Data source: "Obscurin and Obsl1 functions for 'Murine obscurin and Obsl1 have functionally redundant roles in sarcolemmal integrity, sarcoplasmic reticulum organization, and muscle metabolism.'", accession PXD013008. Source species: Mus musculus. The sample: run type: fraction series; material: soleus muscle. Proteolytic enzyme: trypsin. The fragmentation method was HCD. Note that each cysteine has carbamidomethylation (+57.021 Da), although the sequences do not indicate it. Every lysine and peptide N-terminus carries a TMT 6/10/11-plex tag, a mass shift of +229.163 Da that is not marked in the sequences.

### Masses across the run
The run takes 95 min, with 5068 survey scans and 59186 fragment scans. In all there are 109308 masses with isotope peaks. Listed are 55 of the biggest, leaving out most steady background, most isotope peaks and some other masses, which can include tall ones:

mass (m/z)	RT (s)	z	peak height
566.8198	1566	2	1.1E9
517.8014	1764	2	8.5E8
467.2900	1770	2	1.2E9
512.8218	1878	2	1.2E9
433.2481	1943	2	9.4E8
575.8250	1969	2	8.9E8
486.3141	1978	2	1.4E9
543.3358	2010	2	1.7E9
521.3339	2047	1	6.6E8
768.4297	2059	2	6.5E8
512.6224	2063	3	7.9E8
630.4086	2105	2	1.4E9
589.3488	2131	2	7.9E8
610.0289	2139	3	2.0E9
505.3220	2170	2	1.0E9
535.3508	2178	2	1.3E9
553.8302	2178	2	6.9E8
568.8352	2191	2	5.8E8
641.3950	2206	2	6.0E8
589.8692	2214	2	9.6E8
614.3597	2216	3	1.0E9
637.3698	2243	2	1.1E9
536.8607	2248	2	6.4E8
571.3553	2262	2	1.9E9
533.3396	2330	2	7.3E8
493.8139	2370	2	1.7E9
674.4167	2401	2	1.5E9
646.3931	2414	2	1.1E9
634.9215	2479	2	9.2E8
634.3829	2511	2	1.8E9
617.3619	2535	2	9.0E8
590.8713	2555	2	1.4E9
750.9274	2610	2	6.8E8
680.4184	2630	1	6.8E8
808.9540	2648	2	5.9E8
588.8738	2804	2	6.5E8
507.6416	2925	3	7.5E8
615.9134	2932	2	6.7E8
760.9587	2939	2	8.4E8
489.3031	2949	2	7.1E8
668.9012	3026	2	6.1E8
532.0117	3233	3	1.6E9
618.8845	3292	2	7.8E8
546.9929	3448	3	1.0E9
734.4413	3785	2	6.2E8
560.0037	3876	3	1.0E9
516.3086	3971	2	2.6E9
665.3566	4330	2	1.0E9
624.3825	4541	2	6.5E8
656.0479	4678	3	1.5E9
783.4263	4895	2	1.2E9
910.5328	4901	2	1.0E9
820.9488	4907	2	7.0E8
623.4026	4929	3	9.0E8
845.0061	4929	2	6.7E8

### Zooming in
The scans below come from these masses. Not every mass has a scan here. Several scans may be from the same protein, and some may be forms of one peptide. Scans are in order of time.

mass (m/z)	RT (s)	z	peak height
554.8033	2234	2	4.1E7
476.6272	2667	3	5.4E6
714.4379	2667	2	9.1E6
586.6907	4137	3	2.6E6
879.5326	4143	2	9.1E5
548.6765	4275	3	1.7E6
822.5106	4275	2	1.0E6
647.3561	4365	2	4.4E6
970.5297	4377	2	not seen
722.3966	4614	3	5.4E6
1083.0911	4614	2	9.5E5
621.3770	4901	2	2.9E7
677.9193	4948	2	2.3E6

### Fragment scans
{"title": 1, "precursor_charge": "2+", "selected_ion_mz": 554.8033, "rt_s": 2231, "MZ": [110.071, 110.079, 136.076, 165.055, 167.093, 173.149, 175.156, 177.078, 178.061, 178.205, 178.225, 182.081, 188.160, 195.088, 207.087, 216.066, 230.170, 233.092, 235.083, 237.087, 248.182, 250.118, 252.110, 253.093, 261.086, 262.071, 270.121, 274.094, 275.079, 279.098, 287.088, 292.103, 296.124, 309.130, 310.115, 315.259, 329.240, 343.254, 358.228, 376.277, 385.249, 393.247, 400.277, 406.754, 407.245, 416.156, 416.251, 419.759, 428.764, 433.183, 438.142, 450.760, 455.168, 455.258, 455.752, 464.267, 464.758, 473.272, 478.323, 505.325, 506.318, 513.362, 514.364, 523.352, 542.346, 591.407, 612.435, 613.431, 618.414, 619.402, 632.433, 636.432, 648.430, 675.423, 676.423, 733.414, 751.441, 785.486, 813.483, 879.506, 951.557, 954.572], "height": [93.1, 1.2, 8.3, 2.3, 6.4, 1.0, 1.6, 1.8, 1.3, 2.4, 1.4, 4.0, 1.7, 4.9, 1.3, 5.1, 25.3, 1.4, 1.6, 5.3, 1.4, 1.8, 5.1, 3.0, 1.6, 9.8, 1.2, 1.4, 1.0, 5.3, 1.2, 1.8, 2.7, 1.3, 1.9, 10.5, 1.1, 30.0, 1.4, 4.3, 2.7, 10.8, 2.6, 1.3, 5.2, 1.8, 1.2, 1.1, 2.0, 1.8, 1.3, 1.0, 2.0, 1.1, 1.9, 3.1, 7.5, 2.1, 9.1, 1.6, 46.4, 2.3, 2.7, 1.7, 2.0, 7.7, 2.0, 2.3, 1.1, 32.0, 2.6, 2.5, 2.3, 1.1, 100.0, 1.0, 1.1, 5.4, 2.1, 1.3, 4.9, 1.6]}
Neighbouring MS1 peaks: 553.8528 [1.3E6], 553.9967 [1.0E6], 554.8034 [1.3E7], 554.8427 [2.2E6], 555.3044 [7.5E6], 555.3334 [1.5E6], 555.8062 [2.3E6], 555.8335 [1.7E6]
Annotated peaks:
182.081: y1
296.124: y2
433.183: y3
343.254: b1
506.318: b2
619.402: b3
676.423: b4
813.483: b5
407.245: b5++
464.267: b6++
279.098: y2-NH3
416.156: y3-NH3
455.258: b6-H2O++
455.752: b6-NH3++
315.259: a1
478.323: a2
591.407: a3
648.430: a4
785.486: a5
167.093: int(GH-CO)
195.088: int(GH)
252.110: int(HN)
309.130: int(GHN)
110.071: immonium H
136.076: immonium Y
230.170: tag ion
Leading candidate: LYLGHNY (0.95)
Protein: Serotransferrin (Tf, Q921I1)

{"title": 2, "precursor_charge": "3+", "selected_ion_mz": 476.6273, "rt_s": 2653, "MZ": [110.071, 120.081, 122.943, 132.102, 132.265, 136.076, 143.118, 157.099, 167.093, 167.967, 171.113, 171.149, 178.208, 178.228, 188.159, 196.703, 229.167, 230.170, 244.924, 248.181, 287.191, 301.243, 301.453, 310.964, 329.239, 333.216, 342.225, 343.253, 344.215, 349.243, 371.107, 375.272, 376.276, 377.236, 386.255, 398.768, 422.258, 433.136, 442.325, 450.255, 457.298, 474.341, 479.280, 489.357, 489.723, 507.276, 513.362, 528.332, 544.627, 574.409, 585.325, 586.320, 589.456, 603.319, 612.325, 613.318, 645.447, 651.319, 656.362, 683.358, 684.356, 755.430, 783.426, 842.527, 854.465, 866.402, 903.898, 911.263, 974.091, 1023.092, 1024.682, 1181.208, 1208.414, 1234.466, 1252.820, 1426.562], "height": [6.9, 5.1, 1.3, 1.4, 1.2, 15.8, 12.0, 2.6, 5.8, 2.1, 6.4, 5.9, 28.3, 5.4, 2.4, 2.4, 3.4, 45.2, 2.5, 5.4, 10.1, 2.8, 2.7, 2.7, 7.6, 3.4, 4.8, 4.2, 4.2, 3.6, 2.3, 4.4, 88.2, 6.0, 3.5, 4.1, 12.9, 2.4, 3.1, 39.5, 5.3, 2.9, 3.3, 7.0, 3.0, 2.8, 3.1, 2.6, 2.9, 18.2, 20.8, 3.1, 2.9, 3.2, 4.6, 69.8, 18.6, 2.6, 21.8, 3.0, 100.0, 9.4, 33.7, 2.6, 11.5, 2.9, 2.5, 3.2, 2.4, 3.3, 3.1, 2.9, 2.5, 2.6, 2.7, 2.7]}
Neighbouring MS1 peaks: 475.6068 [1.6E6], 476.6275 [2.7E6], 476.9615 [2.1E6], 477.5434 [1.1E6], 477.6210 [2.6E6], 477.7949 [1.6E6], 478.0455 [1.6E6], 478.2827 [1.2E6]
Annotated peaks:
376.276: y1
574.409: y3
645.447: y4
287.191: b1
450.255: b2
613.318: b3
684.356: b4
783.426: b5
854.465: b6
422.258: a2
585.325: a3
656.362: a4
755.430: a5
143.118: int(AV-CO)
171.113: int(AV)
136.076: immonium Y
230.170: tag ion
Leading candidate: GYYAVAVVK (0.99)
Protein: Serotransferrin (Tf, Q921I1)

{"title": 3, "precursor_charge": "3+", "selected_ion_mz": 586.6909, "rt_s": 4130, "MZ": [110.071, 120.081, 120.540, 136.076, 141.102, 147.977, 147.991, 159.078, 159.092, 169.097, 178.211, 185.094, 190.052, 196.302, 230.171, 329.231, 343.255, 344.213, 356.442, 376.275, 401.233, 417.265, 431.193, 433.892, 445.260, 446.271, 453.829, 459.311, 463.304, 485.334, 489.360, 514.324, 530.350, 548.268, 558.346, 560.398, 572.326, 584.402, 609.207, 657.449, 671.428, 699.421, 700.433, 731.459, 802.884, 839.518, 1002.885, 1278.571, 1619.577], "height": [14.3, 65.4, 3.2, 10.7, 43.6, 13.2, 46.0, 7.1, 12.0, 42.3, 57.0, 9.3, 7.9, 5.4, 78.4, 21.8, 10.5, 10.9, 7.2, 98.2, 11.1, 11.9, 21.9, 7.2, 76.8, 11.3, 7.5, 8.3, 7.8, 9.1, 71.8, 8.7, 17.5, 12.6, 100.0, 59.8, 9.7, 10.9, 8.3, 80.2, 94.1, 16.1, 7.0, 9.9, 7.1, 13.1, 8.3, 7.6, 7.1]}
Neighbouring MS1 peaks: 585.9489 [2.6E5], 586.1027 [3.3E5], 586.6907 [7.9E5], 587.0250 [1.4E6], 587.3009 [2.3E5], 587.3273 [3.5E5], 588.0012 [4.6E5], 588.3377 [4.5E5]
Annotated peaks:
376.275: y1
489.360: y2
560.398: y3
657.449: y4
329.231: y4++
344.213: b1
445.260: b2
558.346: b3
671.428: b4
839.518: b6
699.421: y11-NH3++
417.265: a2
530.350: a3
141.102: int(PA-CO)
169.097: int(PA)
431.193: int(PAFD)
120.081: immonium F
230.171: tag ion
Leading candidate: NTILPAFDPALK (0.99)
Protein: C->U-editing enzyme APOBEC-2 (Apobec2, Q9WV35)

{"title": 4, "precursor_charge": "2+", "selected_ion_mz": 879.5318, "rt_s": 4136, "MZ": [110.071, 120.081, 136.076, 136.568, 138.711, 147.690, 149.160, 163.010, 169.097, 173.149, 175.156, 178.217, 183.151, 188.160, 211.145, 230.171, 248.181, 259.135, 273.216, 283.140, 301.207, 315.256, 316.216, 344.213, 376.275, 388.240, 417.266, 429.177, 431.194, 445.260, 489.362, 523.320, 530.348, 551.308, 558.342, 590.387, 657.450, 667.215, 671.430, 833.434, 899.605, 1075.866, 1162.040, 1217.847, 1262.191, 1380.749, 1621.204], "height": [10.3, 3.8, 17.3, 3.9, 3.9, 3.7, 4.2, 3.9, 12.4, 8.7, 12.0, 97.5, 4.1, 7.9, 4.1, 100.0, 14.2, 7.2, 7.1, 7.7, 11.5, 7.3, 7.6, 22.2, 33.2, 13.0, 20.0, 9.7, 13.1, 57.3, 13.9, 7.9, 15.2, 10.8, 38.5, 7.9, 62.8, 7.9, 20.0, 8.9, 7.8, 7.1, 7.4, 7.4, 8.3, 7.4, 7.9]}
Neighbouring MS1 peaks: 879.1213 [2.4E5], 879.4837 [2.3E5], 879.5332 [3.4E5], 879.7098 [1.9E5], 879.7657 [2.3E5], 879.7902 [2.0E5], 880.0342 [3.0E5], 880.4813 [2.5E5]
The same neutral mass as scan 3, at another charge and at about the same time. Recurring here: scan 3's b1, b2, b3, b4, y1, y2 and y4.
Annotated peaks:
376.275: y1
489.362: y2
657.450: y4
344.213: b1
445.260: b2
558.342: b3
671.430: b4
316.216: a1
417.266: a2
530.348: a3
431.194: int(PAFD)
120.081: immonium F
230.171: tag ion
Leading candidate: NTILPAFDPALK (0.99)
Protein: C->U-editing enzyme APOBEC-2 (Apobec2, Q9WV35)

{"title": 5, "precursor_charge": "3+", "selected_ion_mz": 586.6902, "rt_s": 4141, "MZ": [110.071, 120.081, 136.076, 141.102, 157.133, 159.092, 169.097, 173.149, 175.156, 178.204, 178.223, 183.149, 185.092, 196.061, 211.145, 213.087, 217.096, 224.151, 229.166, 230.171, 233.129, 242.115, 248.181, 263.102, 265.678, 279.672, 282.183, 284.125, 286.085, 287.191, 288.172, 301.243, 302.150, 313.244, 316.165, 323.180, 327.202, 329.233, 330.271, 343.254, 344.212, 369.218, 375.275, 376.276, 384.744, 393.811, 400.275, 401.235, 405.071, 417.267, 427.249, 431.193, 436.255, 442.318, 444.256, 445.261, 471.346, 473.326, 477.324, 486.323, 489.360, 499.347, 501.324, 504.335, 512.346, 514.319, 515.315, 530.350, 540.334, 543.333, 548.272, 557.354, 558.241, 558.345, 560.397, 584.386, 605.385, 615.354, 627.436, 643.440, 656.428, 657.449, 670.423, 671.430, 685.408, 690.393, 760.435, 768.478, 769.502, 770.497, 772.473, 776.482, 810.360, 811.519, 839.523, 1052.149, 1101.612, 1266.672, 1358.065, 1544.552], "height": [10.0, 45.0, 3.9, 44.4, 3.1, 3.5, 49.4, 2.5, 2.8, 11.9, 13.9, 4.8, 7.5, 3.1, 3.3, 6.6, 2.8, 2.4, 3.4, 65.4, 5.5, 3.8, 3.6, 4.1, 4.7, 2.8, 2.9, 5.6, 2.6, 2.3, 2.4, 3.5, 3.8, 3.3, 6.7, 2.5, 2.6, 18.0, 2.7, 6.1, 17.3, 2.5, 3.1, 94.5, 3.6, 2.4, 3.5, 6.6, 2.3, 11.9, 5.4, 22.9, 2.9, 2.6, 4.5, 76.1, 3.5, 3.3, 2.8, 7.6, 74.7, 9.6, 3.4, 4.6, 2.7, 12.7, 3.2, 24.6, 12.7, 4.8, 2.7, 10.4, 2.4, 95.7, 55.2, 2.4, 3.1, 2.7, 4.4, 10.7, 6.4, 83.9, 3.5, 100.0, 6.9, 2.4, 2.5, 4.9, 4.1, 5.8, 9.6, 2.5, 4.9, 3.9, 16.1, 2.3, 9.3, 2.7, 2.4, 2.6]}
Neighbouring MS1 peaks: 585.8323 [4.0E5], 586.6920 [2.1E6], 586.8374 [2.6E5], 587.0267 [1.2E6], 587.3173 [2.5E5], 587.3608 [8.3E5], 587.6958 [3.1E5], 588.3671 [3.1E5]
Same neutral mass as scan 4, at another charge and at about the same time. Shared peaks include scan 4's b1, b2, b3, b4, y1, y2 and y4.
Annotated peaks:
376.276: y1
489.360: y2
560.397: y3
657.449: y4
772.473: y5
344.212: b1
445.261: b2
558.345: b3
671.430: b4
768.478: b5
839.523: b6
1101.612: b8
471.346: y2-H2O
427.249: b2-H2O
540.334: b3-H2O
417.267: a2
530.350: a3
811.519: a6
141.102: int(PA-CO)
169.097: int(PA)
183.149: int(LP-CO)
185.092: int(DP-CO)
211.145: int(LP)
213.087: int(DP)
263.102: int(FD)
282.183: int(LPA)
284.125: int(DPA)
316.165: int(PAF)
431.193: int(PAFD)
120.081: immonium F
230.171: tag ion
Leading candidate: NTILPAFDPALK (0.99)
Protein: C->U-editing enzyme APOBEC-2 (Apobec2, Q9WV35)

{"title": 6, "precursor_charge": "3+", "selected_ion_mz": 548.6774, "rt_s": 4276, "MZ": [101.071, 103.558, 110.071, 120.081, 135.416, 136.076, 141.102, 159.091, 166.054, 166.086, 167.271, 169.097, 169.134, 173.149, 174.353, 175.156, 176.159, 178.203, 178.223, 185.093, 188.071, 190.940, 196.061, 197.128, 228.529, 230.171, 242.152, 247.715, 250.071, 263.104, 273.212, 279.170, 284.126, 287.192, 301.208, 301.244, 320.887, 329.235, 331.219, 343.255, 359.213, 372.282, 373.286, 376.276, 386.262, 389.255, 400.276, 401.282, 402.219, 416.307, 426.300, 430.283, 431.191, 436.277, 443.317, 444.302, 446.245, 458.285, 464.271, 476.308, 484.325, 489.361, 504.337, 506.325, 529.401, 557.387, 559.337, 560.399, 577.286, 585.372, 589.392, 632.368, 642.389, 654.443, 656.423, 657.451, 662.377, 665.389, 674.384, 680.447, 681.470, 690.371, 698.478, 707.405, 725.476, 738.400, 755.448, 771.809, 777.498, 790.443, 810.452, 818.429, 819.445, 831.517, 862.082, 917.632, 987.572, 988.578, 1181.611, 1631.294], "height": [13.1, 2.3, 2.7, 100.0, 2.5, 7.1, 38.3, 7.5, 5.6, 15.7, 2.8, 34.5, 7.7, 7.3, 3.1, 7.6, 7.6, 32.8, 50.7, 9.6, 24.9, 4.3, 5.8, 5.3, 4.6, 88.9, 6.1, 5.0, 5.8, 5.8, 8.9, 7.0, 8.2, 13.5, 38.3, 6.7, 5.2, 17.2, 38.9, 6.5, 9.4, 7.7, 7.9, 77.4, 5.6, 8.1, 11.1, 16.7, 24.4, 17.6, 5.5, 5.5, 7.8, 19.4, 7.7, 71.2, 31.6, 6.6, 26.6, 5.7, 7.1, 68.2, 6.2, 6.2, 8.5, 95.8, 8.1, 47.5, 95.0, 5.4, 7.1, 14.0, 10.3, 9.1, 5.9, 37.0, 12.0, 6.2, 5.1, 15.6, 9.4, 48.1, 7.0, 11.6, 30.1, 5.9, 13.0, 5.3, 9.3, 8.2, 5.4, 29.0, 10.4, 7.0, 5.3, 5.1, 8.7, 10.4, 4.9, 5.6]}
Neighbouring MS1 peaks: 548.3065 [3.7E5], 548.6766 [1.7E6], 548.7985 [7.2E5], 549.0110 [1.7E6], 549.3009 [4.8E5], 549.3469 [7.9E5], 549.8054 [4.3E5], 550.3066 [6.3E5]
Relative to scan 5, this peptide measures about 114.04 Da lighter. Shared peaks include that scan's y1, y2, y3 and y4. Shifted by that mass: scan 5's b2 to 331.219 (b1 here), b3 to 444.302 (b2 here), b4 to 557.387 (b3 here), b5 to 654.443 (b4 here), b6 to 725.476 (b5 here).
Annotated peaks:
376.276: y1
489.361: y2
560.399: y3
657.451: y4
331.219: b1
444.302: b2
557.387: b3
654.443: b4
725.476: b5
987.572: b7
755.448: y5-NH3
416.307: a2
284.126: int(DPA)
431.191: int(PAFD)
120.081: immonium F
230.171: tag ion
988.578: b7 isotope
Leading candidate: TILPAFDPALK (0.99)
Protein: C->U-editing enzyme APOBEC-2 (Apobec2, Q9WV35)

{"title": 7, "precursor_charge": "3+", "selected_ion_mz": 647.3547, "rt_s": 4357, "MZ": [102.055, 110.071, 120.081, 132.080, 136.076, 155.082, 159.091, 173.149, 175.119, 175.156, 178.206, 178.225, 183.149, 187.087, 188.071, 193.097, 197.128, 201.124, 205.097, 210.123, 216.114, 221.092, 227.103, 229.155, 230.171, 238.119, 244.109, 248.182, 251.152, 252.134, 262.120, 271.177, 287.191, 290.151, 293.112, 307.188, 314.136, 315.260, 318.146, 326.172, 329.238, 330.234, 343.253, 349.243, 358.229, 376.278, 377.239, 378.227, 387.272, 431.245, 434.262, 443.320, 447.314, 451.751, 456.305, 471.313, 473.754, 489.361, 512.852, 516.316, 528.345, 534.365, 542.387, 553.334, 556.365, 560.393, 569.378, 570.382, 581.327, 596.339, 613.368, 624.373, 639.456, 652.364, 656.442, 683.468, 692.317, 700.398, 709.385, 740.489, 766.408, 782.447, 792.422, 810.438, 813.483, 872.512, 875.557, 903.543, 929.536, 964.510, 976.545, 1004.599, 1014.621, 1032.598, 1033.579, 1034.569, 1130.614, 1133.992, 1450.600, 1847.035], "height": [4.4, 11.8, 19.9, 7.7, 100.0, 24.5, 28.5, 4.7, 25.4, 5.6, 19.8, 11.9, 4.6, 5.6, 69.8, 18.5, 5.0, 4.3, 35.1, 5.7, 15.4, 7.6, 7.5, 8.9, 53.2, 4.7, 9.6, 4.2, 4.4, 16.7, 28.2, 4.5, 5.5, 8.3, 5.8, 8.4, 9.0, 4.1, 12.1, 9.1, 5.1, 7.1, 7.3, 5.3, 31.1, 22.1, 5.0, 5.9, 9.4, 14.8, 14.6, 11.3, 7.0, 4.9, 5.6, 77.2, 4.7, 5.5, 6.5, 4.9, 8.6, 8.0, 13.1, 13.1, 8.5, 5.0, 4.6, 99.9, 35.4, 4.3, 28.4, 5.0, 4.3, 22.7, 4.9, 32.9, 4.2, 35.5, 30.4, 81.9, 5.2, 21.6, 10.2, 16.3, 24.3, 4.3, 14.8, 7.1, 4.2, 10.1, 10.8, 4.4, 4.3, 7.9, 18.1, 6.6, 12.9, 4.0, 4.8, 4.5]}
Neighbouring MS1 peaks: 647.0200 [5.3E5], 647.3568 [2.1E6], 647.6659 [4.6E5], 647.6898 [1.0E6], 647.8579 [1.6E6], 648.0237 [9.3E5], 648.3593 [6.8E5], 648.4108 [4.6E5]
Annotated peaks:
175.119: y1
387.272: y3
516.316: y4
613.368: y5
307.188: y5++
700.398: y6
813.483: y7
976.545: y8
1033.579: y9
1130.614: y10
377.239: b1
434.262: b2
581.327: b3
652.364: b4
709.385: b5
810.438: b6
964.510: b8
271.177: y2-NH3
596.339: y5-NH3
792.422: b6-H2O
349.243: a1
553.334: a3
624.373: a4
314.136: int(SPE)
318.146: int(PGY)
326.172: int(PEV)
102.055: immonium E
120.081: immonium F
136.076: immonium Y
230.171: tag ion
Leading candidate: FGFAGTPGYLSPEVLR (0.99)
Protein: Calcium/calmodulin-dependent protein kinase type II subunit gamma (Camk2g, Q923T9) (or a close relative)

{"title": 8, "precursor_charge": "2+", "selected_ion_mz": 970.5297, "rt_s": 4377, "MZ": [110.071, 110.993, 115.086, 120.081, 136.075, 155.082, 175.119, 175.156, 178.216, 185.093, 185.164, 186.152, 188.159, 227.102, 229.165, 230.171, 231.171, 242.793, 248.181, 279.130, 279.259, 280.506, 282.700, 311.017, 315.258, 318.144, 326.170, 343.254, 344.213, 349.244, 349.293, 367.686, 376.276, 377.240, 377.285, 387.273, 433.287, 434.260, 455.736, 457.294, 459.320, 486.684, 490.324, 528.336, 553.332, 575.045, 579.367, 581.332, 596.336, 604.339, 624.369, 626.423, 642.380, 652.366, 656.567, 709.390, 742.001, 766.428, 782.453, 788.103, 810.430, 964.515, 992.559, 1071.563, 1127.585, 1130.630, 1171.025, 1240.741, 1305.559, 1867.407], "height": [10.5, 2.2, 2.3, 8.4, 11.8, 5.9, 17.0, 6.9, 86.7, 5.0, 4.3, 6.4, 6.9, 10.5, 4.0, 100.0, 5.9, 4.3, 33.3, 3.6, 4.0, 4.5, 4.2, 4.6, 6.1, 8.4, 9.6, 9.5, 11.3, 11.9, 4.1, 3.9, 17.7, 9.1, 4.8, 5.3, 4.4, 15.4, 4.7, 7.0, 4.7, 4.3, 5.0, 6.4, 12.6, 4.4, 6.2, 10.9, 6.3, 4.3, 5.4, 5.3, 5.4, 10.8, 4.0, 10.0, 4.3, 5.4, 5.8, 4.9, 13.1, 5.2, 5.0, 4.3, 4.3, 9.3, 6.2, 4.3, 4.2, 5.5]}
The same neutral mass as scan 7, in a different charge state and at about the same time. The peaks in common include that scan's b3, b4, b5, b6, b8, y1, y3 and y10.
Annotated peaks:
175.119: y1
387.273: y3
1130.630: y10
377.240: b1
434.260: b2
581.332: b3
652.366: b4
709.390: b5
810.430: b6
964.515: b8
1127.585: b9
596.336: y5-NH3
349.244: a1
553.332: a3
624.369: a4
318.144: int(PGY)
326.170: int(PEV)
120.081: immonium F
136.075: immonium Y
230.171: tag ion
Leading candidate: FGFAGTPGYLSPEVLR (0.99)
Protein: Calcium/calmodulin-dependent protein kinase type II subunit gamma (Camk2g, Q923T9) (or a close relative)

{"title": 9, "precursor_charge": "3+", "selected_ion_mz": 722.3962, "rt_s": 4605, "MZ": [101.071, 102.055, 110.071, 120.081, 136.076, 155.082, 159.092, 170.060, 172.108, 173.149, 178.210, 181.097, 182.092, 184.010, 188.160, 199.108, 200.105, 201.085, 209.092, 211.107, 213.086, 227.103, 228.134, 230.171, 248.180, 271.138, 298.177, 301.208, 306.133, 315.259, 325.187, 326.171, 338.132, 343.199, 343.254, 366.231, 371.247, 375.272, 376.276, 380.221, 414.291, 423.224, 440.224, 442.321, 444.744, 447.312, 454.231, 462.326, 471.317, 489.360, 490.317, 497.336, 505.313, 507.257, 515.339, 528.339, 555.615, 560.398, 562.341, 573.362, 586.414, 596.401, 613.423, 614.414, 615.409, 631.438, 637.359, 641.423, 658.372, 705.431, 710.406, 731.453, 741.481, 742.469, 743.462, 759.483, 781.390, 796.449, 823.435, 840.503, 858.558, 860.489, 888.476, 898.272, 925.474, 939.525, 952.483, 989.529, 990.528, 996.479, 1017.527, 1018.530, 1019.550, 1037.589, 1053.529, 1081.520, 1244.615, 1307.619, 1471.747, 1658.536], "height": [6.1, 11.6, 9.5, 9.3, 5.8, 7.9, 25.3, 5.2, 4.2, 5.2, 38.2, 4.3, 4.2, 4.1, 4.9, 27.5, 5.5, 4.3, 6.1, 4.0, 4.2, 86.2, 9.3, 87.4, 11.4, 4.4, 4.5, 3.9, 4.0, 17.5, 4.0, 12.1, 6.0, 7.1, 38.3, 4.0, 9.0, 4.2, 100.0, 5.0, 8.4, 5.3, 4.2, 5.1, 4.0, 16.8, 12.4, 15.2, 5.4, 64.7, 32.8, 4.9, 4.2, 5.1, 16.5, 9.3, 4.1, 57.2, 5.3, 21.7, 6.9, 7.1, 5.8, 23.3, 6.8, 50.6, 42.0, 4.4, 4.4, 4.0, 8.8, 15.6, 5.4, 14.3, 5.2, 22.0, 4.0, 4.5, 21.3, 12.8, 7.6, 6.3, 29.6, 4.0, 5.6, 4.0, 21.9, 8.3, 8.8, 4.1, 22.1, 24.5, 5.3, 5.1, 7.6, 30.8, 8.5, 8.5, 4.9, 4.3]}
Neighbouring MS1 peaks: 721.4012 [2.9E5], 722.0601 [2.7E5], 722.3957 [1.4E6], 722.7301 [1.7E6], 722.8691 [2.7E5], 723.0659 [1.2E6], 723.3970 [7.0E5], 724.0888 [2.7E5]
Annotated peaks:
376.276: y1
489.360: y2
560.398: y3
631.438: y4
759.483: y5
858.558: y6
343.254: b1
490.317: b2
637.359: b3
823.435: b4
952.483: b5
1081.520: b6
1307.619: b8
613.423: y4-H2O
614.414: y4-NH3
742.469: y5-NH3
573.362: b3-CH4SO
888.476: b5-CH4SO
1017.527: b6-CH4SO
315.259: a1
462.326: a2
1053.529: a6
199.108: int(EP-CO)
209.092: int(EP-H2O)
227.103: int(EP)
228.134: int(VQ)
271.138: int(QAA)
326.171: int(PEV)
454.231: int(PEVQ)
101.071: immonium Q
102.055: immonium E
120.081: immonium F
159.092: immonium W
230.171: tag ion
1018.530: b6-CH4SO isotope
Leading candidate: LFM(+15.99)WEEPEVQAALK (0.99)
Protein: C->U-editing enzyme APOBEC-2 (Apobec2, Q9WV35)

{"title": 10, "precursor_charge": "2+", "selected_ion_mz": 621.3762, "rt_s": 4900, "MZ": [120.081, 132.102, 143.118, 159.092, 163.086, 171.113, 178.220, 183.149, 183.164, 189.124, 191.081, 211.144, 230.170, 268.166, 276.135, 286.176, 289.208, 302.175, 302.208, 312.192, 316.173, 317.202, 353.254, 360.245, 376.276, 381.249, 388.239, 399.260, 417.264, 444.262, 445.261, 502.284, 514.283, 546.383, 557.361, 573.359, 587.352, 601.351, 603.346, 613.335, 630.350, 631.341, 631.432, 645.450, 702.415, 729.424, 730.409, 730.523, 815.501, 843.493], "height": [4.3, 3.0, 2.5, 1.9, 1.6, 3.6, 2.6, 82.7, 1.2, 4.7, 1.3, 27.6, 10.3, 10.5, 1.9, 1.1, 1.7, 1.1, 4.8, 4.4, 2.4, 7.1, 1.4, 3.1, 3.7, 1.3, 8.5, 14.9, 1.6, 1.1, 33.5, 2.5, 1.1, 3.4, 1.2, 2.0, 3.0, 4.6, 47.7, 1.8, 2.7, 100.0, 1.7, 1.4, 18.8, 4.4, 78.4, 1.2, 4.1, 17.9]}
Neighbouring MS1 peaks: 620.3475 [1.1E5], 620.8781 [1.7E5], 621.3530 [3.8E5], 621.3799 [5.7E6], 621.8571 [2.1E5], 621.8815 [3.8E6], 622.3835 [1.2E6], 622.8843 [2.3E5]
Annotated peaks:
132.102: y1
189.124: y2
302.208: y3
399.260: y4
317.202: b1
388.239: b2
445.261: b3
631.341: b4
730.409: b5
843.493: b6
171.113: y2-H2O
381.249: y4-H2O
613.335: b4-H2O
289.208: a1
360.245: a2
417.264: a3
603.346: a4
702.415: a5
815.501: a6
183.149: int(IP-CO)
211.144: int(IP)
268.166: int(PIG)
159.092: immonium W
230.170: tag ion
Leading candidate: SAGWVIPIGL (0.99)
Protein: Serotransferrin (Tf, Q921I1)

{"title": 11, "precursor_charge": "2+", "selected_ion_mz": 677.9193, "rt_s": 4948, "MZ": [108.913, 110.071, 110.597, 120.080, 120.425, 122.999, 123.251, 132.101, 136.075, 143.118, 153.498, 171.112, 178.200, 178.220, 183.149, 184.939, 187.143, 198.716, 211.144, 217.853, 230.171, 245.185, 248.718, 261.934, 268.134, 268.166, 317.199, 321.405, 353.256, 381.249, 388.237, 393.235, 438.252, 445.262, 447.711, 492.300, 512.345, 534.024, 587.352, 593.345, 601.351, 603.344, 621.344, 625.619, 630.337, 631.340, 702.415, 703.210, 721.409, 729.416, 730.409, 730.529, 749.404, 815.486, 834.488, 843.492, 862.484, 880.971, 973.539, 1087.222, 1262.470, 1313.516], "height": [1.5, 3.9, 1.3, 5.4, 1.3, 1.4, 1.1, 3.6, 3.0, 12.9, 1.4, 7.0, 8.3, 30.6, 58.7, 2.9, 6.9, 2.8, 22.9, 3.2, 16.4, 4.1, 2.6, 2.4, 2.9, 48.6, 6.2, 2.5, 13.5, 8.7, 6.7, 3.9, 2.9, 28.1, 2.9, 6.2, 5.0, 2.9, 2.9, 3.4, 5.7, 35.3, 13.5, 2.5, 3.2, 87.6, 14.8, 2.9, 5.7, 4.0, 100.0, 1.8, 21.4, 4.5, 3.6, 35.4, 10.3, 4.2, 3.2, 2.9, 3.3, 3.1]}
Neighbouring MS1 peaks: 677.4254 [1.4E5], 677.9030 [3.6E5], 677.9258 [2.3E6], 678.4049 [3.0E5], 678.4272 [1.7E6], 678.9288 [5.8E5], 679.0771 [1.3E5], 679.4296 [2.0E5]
Relative to scan 10, the neutral mass is about 113.09 Da heavier. Shared peaks include that scan's b1, b2, b3, b4, b5, b6 and y1. Moved by the same mass: scan 10's y4 to 512.345 (y5 here).
Annotated peaks:
132.101: y1
245.185: y2
512.345: y5
317.199: b1
388.237: b2
445.262: b3
631.340: b4
730.409: b5
843.492: b6
603.344: a4
702.415: a5
268.166: int(PIG)
381.249: int(IPIG)
230.171: tag ion
Leading candidate: SAGWVIPIGLL (0.99)
Protein: Serotransferrin (Tf, Q921I1)

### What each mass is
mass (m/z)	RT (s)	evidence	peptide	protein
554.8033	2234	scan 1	LYLGHNY	Tf
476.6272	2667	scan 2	GYYAVAVVK	Tf
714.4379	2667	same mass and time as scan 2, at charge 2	GYYAVAVVK	Tf
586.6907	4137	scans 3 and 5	NTILPAFDPALK	Apobec2
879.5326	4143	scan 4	NTILPAFDPALK	Apobec2
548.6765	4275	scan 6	TILPAFDPALK	Apobec2
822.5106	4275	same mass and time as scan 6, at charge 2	TILPAFDPALK	Apobec2
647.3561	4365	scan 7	FGFAGTPGYLSPEVLR	Camk2g (or a close relative)
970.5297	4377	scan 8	FGFAGTPGYLSPEVLR	Camk2g (or a close relative)
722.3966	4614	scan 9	LFM(+15.99)WEEPEVQAALK	Apobec2
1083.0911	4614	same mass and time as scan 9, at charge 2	LFM(+15.99)WEEPEVQAALK	Apobec2
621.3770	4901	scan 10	SAGWVIPIGL	Tf
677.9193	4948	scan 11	SAGWVIPIGLL	Tf

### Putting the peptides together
- Scans 1, 2, 10 and 11: 4 peptides of Serotransferrin (Tf, Q921I1). These scans cover residues 144-154, 332-338 and 447-455 of its 697 residues.
- Scans 3, 4, 5, 6 and 9: 3 peptides of C->U-editing enzyme APOBEC-2 (Apobec2, Q9WV35). These scans cover residues 105-116 and 154-167 of its 224 residues.